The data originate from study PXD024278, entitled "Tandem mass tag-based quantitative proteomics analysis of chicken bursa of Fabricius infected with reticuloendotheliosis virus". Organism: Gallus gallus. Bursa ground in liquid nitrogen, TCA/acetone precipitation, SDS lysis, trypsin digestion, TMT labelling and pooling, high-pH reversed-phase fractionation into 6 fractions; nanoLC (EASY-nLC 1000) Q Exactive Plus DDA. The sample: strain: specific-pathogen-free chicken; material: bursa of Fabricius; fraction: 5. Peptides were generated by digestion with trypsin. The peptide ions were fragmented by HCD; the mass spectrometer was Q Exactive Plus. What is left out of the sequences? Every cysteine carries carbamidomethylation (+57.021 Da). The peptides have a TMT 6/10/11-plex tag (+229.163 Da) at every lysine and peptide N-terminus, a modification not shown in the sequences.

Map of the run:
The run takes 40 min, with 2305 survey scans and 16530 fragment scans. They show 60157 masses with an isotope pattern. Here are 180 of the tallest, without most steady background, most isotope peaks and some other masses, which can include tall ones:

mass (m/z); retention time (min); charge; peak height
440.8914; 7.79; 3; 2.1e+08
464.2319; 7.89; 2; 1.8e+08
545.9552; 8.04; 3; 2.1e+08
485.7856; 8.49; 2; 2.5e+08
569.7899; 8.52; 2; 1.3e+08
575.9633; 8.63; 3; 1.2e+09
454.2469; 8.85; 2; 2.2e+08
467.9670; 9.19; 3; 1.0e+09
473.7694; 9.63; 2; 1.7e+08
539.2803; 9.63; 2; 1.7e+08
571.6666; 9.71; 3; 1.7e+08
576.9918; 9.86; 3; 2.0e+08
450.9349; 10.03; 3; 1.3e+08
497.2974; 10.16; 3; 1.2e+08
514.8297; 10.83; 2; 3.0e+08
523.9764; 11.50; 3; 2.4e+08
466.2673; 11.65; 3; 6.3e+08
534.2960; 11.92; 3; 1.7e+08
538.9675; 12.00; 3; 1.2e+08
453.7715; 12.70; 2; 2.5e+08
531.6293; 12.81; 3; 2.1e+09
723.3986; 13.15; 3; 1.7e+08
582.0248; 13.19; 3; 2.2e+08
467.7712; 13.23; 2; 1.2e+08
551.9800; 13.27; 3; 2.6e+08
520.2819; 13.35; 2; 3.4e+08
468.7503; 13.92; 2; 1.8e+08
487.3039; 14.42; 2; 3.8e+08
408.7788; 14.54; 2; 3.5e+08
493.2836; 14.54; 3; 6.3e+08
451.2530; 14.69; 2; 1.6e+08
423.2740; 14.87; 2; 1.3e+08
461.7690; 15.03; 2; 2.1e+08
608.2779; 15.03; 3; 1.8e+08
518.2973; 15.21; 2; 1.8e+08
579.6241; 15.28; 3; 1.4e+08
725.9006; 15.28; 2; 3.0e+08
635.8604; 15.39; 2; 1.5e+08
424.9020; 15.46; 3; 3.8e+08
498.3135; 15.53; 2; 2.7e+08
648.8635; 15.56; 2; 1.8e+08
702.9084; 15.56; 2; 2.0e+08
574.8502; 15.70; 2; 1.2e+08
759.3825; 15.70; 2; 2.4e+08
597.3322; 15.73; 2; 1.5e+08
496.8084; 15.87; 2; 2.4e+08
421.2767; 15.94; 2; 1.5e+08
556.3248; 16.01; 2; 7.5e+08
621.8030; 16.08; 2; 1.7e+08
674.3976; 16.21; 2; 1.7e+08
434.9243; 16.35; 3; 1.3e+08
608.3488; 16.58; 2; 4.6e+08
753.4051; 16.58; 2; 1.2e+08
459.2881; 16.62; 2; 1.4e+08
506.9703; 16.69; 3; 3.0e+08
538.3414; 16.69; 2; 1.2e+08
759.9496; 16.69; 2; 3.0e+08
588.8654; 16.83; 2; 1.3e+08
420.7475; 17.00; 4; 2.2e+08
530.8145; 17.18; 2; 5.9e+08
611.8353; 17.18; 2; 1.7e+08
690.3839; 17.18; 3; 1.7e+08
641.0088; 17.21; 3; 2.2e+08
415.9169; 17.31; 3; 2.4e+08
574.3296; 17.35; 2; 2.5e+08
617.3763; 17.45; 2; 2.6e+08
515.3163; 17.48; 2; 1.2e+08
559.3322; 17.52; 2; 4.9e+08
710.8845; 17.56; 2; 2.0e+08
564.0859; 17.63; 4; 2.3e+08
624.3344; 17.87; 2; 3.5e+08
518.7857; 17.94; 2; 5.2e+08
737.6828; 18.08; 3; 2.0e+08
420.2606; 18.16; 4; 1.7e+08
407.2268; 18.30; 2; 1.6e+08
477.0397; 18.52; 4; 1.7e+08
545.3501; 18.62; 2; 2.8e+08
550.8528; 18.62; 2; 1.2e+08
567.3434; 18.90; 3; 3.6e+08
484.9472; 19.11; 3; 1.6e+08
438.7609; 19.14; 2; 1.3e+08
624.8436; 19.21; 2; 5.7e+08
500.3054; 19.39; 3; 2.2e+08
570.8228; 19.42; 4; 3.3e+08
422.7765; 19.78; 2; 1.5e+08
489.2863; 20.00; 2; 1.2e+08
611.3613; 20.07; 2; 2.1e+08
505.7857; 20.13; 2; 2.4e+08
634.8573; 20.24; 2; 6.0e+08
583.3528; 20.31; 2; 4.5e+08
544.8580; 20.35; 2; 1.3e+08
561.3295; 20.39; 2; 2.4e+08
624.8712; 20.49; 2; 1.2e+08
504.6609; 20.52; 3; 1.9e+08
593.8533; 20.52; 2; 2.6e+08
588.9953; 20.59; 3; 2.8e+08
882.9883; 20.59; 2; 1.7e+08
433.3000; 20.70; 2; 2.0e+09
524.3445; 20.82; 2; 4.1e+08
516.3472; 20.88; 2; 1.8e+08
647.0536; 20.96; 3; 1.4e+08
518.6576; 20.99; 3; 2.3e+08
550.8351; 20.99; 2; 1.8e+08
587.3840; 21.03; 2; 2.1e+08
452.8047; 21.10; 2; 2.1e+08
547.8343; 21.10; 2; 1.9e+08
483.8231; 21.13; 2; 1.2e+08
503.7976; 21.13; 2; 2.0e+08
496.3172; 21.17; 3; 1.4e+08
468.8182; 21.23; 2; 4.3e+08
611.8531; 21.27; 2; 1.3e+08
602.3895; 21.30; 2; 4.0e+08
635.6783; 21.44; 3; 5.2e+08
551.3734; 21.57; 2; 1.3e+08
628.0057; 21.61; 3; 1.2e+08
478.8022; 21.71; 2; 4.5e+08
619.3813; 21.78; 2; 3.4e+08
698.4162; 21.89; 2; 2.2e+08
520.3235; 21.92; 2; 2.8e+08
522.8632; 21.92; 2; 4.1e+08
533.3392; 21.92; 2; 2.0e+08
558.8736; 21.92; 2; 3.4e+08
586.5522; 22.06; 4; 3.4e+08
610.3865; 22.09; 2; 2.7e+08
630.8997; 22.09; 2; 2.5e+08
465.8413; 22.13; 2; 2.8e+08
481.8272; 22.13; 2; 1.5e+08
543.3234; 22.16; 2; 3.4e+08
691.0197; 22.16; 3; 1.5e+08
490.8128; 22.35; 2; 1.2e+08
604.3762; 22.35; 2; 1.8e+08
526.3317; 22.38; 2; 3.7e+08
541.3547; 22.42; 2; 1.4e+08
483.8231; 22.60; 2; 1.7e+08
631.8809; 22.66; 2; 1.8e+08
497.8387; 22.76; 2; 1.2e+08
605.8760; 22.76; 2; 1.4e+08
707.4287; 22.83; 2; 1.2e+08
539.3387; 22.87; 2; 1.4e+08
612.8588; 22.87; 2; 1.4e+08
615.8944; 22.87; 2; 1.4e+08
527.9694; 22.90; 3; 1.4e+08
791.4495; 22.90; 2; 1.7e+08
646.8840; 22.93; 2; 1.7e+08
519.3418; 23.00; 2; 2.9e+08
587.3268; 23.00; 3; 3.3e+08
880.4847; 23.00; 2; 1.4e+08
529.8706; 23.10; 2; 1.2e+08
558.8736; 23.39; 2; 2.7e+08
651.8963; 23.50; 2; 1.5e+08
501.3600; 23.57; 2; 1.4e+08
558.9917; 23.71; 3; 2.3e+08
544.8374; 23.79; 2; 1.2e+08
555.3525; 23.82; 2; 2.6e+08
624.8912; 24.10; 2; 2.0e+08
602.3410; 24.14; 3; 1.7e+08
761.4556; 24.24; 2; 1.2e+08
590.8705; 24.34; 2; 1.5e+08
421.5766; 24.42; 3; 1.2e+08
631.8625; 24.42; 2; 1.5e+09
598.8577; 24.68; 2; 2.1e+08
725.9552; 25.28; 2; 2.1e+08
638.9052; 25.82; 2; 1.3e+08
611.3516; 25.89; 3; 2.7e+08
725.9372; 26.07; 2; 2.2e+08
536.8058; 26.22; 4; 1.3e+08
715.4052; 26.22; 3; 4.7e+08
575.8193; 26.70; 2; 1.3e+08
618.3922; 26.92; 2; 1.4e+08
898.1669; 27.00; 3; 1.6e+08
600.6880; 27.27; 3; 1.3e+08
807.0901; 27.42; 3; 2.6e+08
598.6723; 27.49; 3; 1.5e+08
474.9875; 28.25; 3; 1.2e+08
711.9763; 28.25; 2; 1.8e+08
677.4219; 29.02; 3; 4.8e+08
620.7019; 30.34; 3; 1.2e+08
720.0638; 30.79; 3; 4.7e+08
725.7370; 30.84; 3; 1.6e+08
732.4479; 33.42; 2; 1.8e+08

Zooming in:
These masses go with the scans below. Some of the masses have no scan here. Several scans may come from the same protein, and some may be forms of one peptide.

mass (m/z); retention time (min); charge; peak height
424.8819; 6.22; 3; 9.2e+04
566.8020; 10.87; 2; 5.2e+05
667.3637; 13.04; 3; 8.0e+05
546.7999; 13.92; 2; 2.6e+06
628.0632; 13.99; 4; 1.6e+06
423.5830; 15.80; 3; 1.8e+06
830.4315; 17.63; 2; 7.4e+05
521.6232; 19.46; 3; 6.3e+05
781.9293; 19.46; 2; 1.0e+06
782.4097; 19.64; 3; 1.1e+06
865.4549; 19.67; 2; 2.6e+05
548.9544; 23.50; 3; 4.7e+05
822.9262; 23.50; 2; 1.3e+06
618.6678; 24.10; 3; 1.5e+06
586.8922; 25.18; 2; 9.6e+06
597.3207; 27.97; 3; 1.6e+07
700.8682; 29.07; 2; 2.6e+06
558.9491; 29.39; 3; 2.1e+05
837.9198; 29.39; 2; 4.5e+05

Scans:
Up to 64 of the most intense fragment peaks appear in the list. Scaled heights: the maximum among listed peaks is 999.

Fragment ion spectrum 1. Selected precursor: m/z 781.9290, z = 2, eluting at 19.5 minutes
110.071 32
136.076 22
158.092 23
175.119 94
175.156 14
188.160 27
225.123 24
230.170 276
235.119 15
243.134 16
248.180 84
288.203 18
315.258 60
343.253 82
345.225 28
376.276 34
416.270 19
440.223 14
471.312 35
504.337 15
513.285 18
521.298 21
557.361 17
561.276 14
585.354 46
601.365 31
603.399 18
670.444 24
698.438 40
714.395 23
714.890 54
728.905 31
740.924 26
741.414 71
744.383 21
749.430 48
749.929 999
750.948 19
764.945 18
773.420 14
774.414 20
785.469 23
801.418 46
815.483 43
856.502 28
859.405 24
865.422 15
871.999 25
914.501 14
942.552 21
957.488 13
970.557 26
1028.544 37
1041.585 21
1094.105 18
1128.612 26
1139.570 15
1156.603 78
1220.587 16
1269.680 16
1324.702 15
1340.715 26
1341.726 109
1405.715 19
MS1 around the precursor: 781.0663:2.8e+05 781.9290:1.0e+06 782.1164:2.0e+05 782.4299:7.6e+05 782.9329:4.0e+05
Peak identities:
- y1-NH3, 158.09
- y1, 175.12
- intact tag, 230.17
- y2, 288.20
- a1, 315.26
- b1, 343.25
- b2, 471.31
- a3, 557.36
- b3, 585.35
- a4, 670.44
- b4, 698.44
- precursor-CH4SO(2+), 749.93
- precursor-NH3(2+), 773.42
- b5, 785.47
- y8-CH4SO, 801.42
- b6, 856.50
- y8, 865.42
- y9-CH4SO, 914.50
- a7, 942.55
- b7, 970.56
- y10-CH4SO, 1028.54
- b8, 1041.59
- b9, 1128.61
- y11-CH4SO, 1156.60
Sequence: IQNISANASM[+15.9949]LR, high, 99%
Source protein: Cytoskeleton associated protein 5 (CKAP5, A0A3Q2U985)

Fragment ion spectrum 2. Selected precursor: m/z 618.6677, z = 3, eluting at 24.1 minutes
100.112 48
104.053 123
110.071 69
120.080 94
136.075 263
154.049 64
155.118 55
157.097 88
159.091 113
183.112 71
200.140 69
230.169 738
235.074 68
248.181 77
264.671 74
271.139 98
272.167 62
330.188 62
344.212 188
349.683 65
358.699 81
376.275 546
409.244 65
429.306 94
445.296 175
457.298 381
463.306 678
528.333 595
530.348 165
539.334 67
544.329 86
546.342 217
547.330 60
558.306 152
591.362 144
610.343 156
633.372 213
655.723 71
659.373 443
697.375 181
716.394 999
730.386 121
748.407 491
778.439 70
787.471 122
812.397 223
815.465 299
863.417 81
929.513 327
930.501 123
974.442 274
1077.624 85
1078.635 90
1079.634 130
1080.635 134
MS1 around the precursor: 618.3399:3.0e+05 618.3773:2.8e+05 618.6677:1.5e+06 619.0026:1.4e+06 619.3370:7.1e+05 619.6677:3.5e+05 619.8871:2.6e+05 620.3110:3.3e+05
Peak identities:
- M immonium, 104.05
- GV internal, 157.10
- intact tag, 230.17
- SM[+15.9949] internal, 235.07
- GVN internal, 271.14
- b1, 344.21
- y1, 376.28
- a2, 429.31
- y2-H2O, 445.30
- b2, 457.30
- y2, 463.31
- b3, 528.33
- y3-CH4SO, 546.34
- y3, 610.34
- y4-CH4SO, 633.37
- b4, 659.37
- y4, 697.38
- b5, 716.39
- y5-CH4SO, 748.41
- a6, 787.47
- y5, 812.40
- b6, 815.47
- b7, 929.51
Sequence: NIAMGVNLN[+0.9840]SM[+15.9949]SK, fairly high, 85%
Source protein: Proliferating cell nuclear antigen (PCNA, Q9DEA3)

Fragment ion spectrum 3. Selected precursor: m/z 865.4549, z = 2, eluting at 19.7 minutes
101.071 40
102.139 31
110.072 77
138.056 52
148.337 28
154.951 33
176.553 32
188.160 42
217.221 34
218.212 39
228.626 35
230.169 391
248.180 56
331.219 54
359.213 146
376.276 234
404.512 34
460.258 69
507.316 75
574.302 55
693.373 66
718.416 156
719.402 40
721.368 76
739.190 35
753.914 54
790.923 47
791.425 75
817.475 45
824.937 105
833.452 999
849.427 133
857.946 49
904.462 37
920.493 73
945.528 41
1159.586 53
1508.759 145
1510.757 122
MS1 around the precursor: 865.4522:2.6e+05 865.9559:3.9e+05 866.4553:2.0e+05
Peak identities:
- Q immonium, 101.07
- intact tag, 230.17
- a1, 331.22
- b1, 359.21
- y1, 376.28
- b2, 460.26
- y2, 507.32
- b3, 574.30
- a4, 693.37
- y4-CH4SO, 718.42
- b4, 721.37
- y5-CH4SO, 817.48
- precursor-CH4SO(2+), 833.45
- b5, 849.43
- b8-CH4SO, 1159.59
Sequence: ETNFQVM[+15.9949]QMK, high, 98%
Source protein: Cytoskeleton associated protein 5 (CKAP5, A0A3Q2U985)

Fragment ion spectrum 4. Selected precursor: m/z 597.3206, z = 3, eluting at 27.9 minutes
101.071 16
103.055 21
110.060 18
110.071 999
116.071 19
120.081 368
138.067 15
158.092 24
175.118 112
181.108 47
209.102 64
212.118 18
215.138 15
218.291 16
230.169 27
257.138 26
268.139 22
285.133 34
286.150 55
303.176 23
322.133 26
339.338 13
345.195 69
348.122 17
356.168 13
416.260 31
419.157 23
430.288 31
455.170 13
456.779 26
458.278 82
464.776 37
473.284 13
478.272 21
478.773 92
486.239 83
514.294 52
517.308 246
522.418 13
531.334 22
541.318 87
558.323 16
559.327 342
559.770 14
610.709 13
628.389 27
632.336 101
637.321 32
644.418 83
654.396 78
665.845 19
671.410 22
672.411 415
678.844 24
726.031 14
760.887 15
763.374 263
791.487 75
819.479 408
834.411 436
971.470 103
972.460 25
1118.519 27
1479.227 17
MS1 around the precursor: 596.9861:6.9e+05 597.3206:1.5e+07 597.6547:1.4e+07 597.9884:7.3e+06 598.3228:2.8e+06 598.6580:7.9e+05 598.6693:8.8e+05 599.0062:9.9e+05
Peak identities:
- Q immonium, 101.07
- H immonium, 110.07
- F immonium, 120.08
- y1-NH3, 158.09
- y1, 175.12
- HA-CO internal, 181.11
- HA internal, 209.10
- IT internal, 215.14
- intact tag, 230.17
- FH-CO internal, 257.14
- FH internal, 285.13
- y2-NH3, 286.15
- y2, 303.18
- b1, 345.20
- MDT internal, 348.12
- FHA internal, 356.17
- y3, 416.26
- AMDT internal, 419.16
- a2, 430.29
- HAMD internal, 455.17
- b2, 458.28
- b6(2+), 478.77
- y8(2+), 486.24
- b7(2+), 514.29
- y4, 517.31
- a3, 531.33
- b3-H2O, 541.32
- b3, 559.33
- y9(2+), 559.77
- y5, 632.34
- b9(2+), 637.32
- a4, 644.42
- b4-H2O, 654.40
- b4, 672.41
- b10-H2O(2+), 678.84
- y6, 763.37
- a5, 791.49
- b5, 819.48
- y7, 834.41
- y8, 971.47
Sequence: DITLFHAMDTLQR, high, 99%
Source protein: Metastasis associated 1 family member 2 (MTA2, A0A8V0XCH4)

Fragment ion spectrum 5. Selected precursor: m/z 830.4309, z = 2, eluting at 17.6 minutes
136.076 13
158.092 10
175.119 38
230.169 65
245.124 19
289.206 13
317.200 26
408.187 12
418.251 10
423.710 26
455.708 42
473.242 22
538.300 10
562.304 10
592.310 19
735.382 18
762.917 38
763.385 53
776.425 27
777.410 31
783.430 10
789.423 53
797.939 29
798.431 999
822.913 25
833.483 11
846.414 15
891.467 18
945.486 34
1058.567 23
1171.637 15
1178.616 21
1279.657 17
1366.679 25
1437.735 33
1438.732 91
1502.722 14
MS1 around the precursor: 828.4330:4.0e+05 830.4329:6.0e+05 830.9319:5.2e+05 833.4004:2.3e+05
Peak identities:
- Y immonium, 136.08
- y1-NH3, 158.09
- y1, 175.12
- intact tag, 230.17
- y2-NH3, 245.12
- a1, 289.21
- b1, 317.20
- y3-NH3, 408.19
- b2, 418.25
- y4, 538.30
- b4, 562.30
- a6, 735.38
- b6, 763.39
- precursor-CH4SO(2+), 798.43
- b7-CH4SO, 846.41
- b8-CH4SO, 945.49
- b9-CH4SO, 1058.57
- y11-CH4SO, 1178.62
Sequence: STGSSNM[+15.9949]VLLYSR, fairly high, 90%
Source protein: Prostaglandin-H2 D-isomerase (PTGDS, A0A8V1A8R1)

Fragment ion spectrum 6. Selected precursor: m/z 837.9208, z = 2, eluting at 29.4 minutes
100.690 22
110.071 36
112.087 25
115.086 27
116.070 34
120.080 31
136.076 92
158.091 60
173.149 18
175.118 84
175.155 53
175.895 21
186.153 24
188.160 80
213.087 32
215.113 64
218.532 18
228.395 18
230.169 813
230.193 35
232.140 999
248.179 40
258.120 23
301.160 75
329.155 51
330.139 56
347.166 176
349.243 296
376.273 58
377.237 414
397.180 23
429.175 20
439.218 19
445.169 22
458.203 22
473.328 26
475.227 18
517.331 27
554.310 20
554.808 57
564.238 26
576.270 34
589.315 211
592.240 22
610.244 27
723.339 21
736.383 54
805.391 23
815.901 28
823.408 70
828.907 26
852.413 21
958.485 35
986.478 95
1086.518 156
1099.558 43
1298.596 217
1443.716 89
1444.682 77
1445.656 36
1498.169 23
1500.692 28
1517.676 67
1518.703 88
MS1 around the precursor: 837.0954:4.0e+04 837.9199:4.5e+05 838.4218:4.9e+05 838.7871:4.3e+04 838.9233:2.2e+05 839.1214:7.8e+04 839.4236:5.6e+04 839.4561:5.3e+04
Peak identities:
- R-NH3 immonium, 112.09
- F immonium, 120.08
- Y immonium, 136.08
- y1-NH3, 158.09
- y1, 175.12
- PD internal, 213.09
- y2-NH3, 215.11
- intact tag, 230.17
- y2, 232.14
- y3-H2O, 329.16
- y3-NH3, 330.14
- y3, 347.17
- a1, 349.24
- b1, 377.24
- y4, 475.23
- y5, 576.27
- b3, 589.32
- PDFSY internal, 610.24
- b4, 736.38
- b5, 823.41
- precursor-H2O(2+), 828.91
- y7, 852.41
- a6, 958.49
- b6, 986.48
- y9, 1086.52
- b7, 1099.56
- y11, 1298.60
Sequence: FPDFSYITQN[+0.9840]GR, high, 99%
Source protein: Integrator complex subunit 11 (INTS11, Q5ZIH0)

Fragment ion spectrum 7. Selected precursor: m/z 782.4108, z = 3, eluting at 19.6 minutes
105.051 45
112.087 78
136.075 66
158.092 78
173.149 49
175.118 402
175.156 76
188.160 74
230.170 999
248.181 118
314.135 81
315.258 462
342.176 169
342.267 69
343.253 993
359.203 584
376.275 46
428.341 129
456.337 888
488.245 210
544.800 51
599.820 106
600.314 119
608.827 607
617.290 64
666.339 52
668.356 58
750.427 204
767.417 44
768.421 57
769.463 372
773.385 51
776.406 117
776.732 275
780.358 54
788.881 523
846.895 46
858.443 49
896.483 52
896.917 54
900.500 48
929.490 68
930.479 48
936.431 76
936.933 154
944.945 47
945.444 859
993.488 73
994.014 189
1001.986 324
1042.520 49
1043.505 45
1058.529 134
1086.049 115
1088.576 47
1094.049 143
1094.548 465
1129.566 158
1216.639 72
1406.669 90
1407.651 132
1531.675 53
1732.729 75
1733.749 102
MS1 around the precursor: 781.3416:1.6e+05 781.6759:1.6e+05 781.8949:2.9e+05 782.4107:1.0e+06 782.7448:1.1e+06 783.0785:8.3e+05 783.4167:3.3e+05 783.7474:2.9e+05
Peak identities:
- R-NH3 immonium, 112.09
- y1-NH3, 158.09
- y1, 175.12
- intact tag, 230.17
- PTD internal, 314.14
- a1, 315.26
- y3-NH3, 342.18
- b1, 343.25
- y3, 359.20
- a2, 428.34
- b2, 456.34
- y4, 488.25
- y7(2+), 544.80
- y8-H2O(2+), 599.82
- y8-NH3(2+), 600.31
- y8(2+), 608.83
- y5, 617.29
- y9(2+), 666.34
- b5, 769.46
- precursor-H2O(3+), 776.41
- precursor-NH3(3+), 776.73
- y11(2+), 788.88
- y13(2+), 896.92
- b6, 900.50
- b12(2+), 929.49
- y14-H2O(2+), 936.43
- y14-NH3(2+), 936.93
- y14(2+), 945.44
- b13(2+), 994.01
- y15(2+), 1001.99
- b15(2+), 1086.05
- b8, 1129.57
- y8, 1216.64
Sequence: IIPTDMNDQNKEEPSR, high, 99%
Source protein: Mannosyltransferase (ALG9, A0A8V0ZKG9)

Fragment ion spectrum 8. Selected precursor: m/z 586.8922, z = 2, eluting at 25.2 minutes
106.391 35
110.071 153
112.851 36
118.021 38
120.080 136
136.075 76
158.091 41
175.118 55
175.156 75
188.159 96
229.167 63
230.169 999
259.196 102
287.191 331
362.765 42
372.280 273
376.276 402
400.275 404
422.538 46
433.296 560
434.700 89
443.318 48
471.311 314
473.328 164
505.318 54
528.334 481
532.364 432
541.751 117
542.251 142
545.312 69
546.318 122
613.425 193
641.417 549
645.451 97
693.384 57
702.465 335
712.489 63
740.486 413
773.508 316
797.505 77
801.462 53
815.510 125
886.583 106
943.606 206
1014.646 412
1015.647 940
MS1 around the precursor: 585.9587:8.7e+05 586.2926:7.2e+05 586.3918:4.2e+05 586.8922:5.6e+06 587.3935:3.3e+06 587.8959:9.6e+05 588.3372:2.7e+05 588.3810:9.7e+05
Peak identities:
- intact tag, 230.17
- a1, 259.20
- b1, 287.19
- a2, 372.28
- y1, 376.28
- b2, 400.28
- y2, 433.30
- a3, 443.32
- b3, 471.31
- b4, 528.33
- y3, 532.36
- a5, 613.43
- b5, 641.42
- y4, 645.45
- y5, 702.47
- a6, 712.49
- b6, 740.49
- y6, 773.51
- b7, 797.51
- y7, 886.58
Sequence: GLAGLVGK, high, 99%
Source protein: Metastasis associated 1 family member 2 (MTA2, A0A8V0XCH4)

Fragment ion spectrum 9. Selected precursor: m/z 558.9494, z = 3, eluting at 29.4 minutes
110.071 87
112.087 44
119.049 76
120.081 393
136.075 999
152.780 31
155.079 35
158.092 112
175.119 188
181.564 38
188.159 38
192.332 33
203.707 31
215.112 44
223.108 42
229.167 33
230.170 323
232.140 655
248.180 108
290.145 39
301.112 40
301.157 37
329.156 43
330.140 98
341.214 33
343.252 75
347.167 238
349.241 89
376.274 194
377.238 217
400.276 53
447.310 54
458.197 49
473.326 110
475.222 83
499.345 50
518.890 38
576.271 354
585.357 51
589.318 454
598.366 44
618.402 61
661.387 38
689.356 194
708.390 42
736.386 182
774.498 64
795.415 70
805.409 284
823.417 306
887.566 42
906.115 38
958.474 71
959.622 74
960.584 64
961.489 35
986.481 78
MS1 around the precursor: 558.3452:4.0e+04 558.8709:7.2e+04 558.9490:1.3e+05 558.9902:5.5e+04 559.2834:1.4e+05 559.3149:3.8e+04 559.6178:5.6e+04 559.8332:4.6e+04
The same neutral mass as scan 6, at another charge and at about the same time. Recurring here: scan 6's b4, b5, b6, y1, y2, y3, y4 and y5.
Peak identities:
- R-NH3 immonium, 112.09
- F immonium, 120.08
- Y immonium, 136.08
- y1-NH3, 158.09
- y1, 175.12
- y2-NH3, 215.11
- intact tag, 230.17
- y2, 232.14
- QN[+0.9840]G internal, 301.11
- y3-H2O, 329.16
- y3-NH3, 330.14
- y3, 347.17
- a1, 349.24
- b1, 377.24
- y4-NH3, 458.20
- y4, 475.22
- y5, 576.27
- b3, 589.32
- y6, 689.36
- a4, 708.39
- b4, 736.39
- b5-H2O, 805.41
- b5, 823.42
- b6, 986.48
Sequence: FPDFSYITQN[+0.9840]GR, high, 99%
Source protein: Integrator complex subunit 11 (INTS11, Q5ZIH0)

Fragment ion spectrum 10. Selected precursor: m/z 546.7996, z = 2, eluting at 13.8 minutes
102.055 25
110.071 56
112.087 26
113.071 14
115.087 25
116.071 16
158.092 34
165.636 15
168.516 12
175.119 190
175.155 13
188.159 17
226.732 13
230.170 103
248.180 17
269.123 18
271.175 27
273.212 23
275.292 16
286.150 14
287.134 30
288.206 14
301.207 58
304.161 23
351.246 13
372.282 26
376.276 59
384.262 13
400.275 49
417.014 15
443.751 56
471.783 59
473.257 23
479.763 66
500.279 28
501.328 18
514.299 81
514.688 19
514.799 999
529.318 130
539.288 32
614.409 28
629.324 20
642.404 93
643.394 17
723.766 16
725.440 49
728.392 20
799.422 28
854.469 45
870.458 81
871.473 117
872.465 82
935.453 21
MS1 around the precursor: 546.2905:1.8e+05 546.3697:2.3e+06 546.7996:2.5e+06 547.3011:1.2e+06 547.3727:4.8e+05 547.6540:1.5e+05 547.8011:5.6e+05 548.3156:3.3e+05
Peak identities:
- E immonium, 102.06
- R-NH3 immonium, 112.09
- y1-NH3, 158.09
- y1, 175.12
- intact tag, 230.17
- a1, 273.21
- y2-H2O, 286.15
- y2-NH3, 287.13
- b1, 301.21
- y2, 304.16
- a2, 372.28
- b2, 400.28
- y4-CH4SO, 500.28
- a3, 501.33
- precursor-CH4SO(2+), 514.80
- b3, 529.32
- a4, 614.41
- y5-CH4SO, 629.32
- b4, 642.40
- b5-CH4SO, 725.44
- y6-CH4SO, 728.39
Sequence: AVELM[+15.9949]ER, high, 99%
Source protein: Cytoskeleton associated protein 5 (CKAP5, A0A3Q2U985)

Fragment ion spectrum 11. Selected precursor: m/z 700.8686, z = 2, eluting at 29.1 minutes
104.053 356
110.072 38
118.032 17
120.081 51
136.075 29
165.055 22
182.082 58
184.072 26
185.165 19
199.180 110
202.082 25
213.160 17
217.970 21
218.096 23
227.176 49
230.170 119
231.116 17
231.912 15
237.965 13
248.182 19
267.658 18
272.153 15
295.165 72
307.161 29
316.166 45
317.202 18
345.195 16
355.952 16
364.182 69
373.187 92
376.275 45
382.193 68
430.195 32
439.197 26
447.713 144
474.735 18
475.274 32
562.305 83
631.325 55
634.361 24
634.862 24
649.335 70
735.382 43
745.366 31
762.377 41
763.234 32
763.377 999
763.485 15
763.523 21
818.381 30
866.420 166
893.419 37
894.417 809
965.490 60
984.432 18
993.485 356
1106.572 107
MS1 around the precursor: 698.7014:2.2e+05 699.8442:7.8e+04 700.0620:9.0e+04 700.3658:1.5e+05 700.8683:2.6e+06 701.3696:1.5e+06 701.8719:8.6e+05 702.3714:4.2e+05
Against scan 5, this peptide measures about 259.12 Da lighter. The peaks in common include scan 5's b1, b4 and b6.
Peak identities:
- M immonium, 104.05
- Y immonium, 136.08
- y1, 182.08
- SN-H2O internal, 184.07
- VL-CO internal, 185.17
- LL-CO internal, 199.18
- SN internal, 202.08
- VL internal, 213.16
- LL internal, 227.18
- intact tag, 230.17
- MV internal, 231.12
- y2, 295.17
- b1, 317.20
- b3, 475.27
- b4, 562.31
- b5-H2O, 631.33
- b5, 649.34
- y6-NH3, 735.38
- b6-H2O, 745.37
- b6, 763.38
- a7, 866.42
- b7, 894.42
- a8, 965.49
- b8, 993.49
- b9, 1106.57
Sequence: STGSSNMVLLY, high, 99%
Source protein: Prostaglandin-H2 D-isomerase (PTGDS, A0A8V1A8R1)

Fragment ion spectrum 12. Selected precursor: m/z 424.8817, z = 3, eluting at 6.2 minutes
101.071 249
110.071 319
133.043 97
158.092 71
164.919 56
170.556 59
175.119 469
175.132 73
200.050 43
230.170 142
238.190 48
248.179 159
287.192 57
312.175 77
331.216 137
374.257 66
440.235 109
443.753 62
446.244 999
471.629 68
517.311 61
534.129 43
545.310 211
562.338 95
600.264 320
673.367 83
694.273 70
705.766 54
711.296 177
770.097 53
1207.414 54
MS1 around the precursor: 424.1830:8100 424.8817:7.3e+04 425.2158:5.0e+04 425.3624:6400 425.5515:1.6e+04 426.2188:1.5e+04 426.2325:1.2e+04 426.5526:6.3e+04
Peak identities:
- Q immonium, 101.07
- H immonium, 110.07
- C(cam) immonium, 133.04
- y1-NH3, 158.09
- y1, 175.12
- intact tag, 230.17
- y2, 312.18
- b1, 331.22
- y3, 440.24
- b2, 446.24
- a3, 517.31
- b3, 545.31
- y4, 600.26
- b4, 673.37
- y5-NH3, 711.30
Sequence: TDVQCQHR, high, 99%
Source protein: Transcriptional activator Myb (MYB, P01103)

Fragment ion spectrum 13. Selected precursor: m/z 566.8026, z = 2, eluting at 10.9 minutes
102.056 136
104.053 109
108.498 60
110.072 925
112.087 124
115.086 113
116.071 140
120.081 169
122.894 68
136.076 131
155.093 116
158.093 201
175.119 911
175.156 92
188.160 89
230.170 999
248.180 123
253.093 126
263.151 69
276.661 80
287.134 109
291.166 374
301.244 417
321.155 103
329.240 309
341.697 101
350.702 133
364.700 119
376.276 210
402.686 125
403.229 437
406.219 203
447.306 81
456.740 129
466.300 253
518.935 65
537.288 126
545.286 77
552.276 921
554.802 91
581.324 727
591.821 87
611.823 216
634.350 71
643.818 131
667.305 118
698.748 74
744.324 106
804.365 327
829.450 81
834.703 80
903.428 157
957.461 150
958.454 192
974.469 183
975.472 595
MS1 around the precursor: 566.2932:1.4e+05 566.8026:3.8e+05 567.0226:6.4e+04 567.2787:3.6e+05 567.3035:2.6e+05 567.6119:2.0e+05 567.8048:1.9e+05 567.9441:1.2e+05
Peak identities:
- E immonium, 102.06
- H immonium, 110.07
- R-NH3 immonium, 112.09
- F immonium, 120.08
- y1-NH3, 158.09
- y1, 175.12
- intact tag, 230.17
- HD internal, 253.09
- y2-NH3, 287.13
- a1, 301.24
- b1, 329.24
- b4(2+), 364.70
- y6(2+), 402.69
- b5-H2O(2+), 406.22
- b2, 466.30
- y4, 552.28
- b3, 581.32
- y5, 667.31
- y6, 804.37
- b5, 829.45
Sequence: VHDFTER, high, 99%
Source protein: D-lactate dehydrogenase (cytochrome) (LDHD, A0A8V1ABV3)

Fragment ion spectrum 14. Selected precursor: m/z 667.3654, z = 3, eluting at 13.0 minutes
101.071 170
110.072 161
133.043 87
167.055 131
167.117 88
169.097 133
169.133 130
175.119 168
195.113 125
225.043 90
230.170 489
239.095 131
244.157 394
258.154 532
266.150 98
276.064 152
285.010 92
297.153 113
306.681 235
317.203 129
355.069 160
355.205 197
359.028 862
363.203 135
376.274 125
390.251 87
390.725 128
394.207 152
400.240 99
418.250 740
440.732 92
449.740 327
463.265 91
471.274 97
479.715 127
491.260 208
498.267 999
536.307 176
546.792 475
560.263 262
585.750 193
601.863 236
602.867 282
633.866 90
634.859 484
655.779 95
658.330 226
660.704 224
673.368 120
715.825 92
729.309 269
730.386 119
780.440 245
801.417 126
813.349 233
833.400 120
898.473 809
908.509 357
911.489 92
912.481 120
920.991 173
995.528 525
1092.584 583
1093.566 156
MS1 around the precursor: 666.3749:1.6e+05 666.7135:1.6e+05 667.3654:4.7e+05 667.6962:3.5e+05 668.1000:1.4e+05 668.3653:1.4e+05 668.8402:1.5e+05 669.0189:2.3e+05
Peak identities:
- Q immonium, 101.07
- y1, 175.12
- intact tag, 230.17
- PPA internal, 266.15
- PAQ internal, 297.15
- b1, 317.20
- PPPA internal, 363.20
- a2, 390.25
- PPAQ internal, 394.21
- b2-H2O, 400.24
- b2, 418.25
- y9-H2O(2+), 440.73
- y9(2+), 449.74
- PPPAQ internal, 491.26
- y10(2+), 498.27
- y11(2+), 546.79
- y7, 730.39
- b6, 780.44
- y8, 801.42
- y9, 898.47
- b7, 908.51
- y10, 995.53
- y11, 1092.58
Sequence: STPPPAQPPPATGQTPAR, high, 99%
Source protein: AT-rich interactive domain-containing protein 3 (ARID3A, A0A8V1AC20)

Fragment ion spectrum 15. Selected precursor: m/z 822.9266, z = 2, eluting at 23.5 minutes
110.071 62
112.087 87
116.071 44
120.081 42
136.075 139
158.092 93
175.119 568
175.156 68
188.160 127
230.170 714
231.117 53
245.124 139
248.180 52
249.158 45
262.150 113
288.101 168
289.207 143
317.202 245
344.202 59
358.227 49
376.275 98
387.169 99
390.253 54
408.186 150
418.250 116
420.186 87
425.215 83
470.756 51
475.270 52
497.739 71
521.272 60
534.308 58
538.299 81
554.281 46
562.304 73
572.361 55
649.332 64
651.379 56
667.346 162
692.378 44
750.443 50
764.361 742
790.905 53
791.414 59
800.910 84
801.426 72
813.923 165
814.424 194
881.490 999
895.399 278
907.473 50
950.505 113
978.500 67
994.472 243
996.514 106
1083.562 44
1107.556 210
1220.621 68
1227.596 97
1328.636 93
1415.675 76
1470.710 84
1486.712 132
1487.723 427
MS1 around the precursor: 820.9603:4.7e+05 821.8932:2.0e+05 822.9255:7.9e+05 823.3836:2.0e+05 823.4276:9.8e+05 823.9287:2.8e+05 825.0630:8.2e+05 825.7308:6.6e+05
Relative to scan 5, the neutral mass is about 15.01 Da lighter. Recurring here: that scan's b1, b2, b4, y1 and y4.
Peak identities:
- R-NH3 immonium, 112.09
- Y immonium, 136.08
- y1-NH3, 158.09
- y1, 175.12
- intact tag, 230.17
- MV internal, 231.12
- y2-NH3, 245.12
- y2, 262.15
- a1, 289.21
- b1, 317.20
- MVL internal, 344.20
- a2, 390.25
- y3-NH3, 408.19
- b2, 418.25
- y3, 425.22
- b3, 475.27
- y4-NH3, 521.27
- a4, 534.31
- y4, 538.30
- b4, 562.30
- b5, 649.33
- y5, 651.38
- y6, 750.44
- b6, 764.36
- precursor-H2O(2+), 813.92
- precursor-NH3(2+), 814.42
- y7, 881.49
- b7, 895.40
- y8-H2O, 978.50
- b8, 994.47
- y8, 996.51
- y9, 1083.56
- b9, 1107.56
- b10, 1220.62
- y11, 1227.60
- y12, 1328.64
- b12, 1470.71
Sequence: STGSSN[+0.9840]MVLLYSR, high, 99%
Source protein: Prostaglandin-H2 D-isomerase (PTGDS, A0A8V1A8R1)

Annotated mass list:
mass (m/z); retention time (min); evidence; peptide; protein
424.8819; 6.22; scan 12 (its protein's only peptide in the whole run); TDVQCQHR; MYB (rests on one peptide)
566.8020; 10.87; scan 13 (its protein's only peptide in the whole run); VHDFTER; LDHD (rests on one peptide)
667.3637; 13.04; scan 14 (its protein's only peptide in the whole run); STPPPAQPPPATGQTPAR; ARID3A (rests on one peptide)
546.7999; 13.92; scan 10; AVELM[+15.9949]ER; CKAP5
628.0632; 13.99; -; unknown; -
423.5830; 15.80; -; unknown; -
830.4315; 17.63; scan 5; STGSSNM[+15.9949]VLLYSR; PTGDS
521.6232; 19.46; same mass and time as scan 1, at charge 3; IQNISANASM[+15.9949]LR; CKAP5
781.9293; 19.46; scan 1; IQNISANASM[+15.9949]LR; CKAP5
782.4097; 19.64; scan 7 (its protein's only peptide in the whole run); IIPTDMNDQNKEEPSR; ALG9 (rests on one peptide)
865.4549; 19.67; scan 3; ETNFQVM[+15.9949]QMK; CKAP5
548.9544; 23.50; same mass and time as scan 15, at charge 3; STGSSN[+0.9840]MVLLYSR; PTGDS
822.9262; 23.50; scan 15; STGSSN[+0.9840]MVLLYSR; PTGDS
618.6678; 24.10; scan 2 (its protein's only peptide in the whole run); NIAMGVNLN[+0.9840]SM[+15.9949]SK; PCNA (rests on one peptide)
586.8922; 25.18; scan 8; GLAGLVGK; MTA2
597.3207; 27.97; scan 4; DITLFHAMDTLQR; MTA2
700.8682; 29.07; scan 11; STGSSNMVLLY; PTGDS
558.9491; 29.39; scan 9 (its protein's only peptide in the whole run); FPDFSYITQN[+0.9840]GR; INTS11 (rests on one peptide)
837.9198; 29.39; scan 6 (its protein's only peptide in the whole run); FPDFSYITQN[+0.9840]GR; INTS11 (rests on one peptide)

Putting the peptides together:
- Scans 1, 3 and 10: 3 peptides of Cytoskeleton associated protein 5 (CKAP5, A0A3Q2U985). These scans cover residues 626-632, 652-661 and 1478-1489 of its 2073 residues.
- Scans 4 and 8: 2 peptides of Metastasis associated 1 family member 2 (MTA2, A0A8V0XCH4). These scans cover residues 228-240 and 552-559 of its 606 residues.
- Scans 5, 11 and 15: 2 peptides of Prostaglandin-H2 D-isomerase (PTGDS, A0A8V1A8R1). These scans cover residues 133-145 of its 213 residues.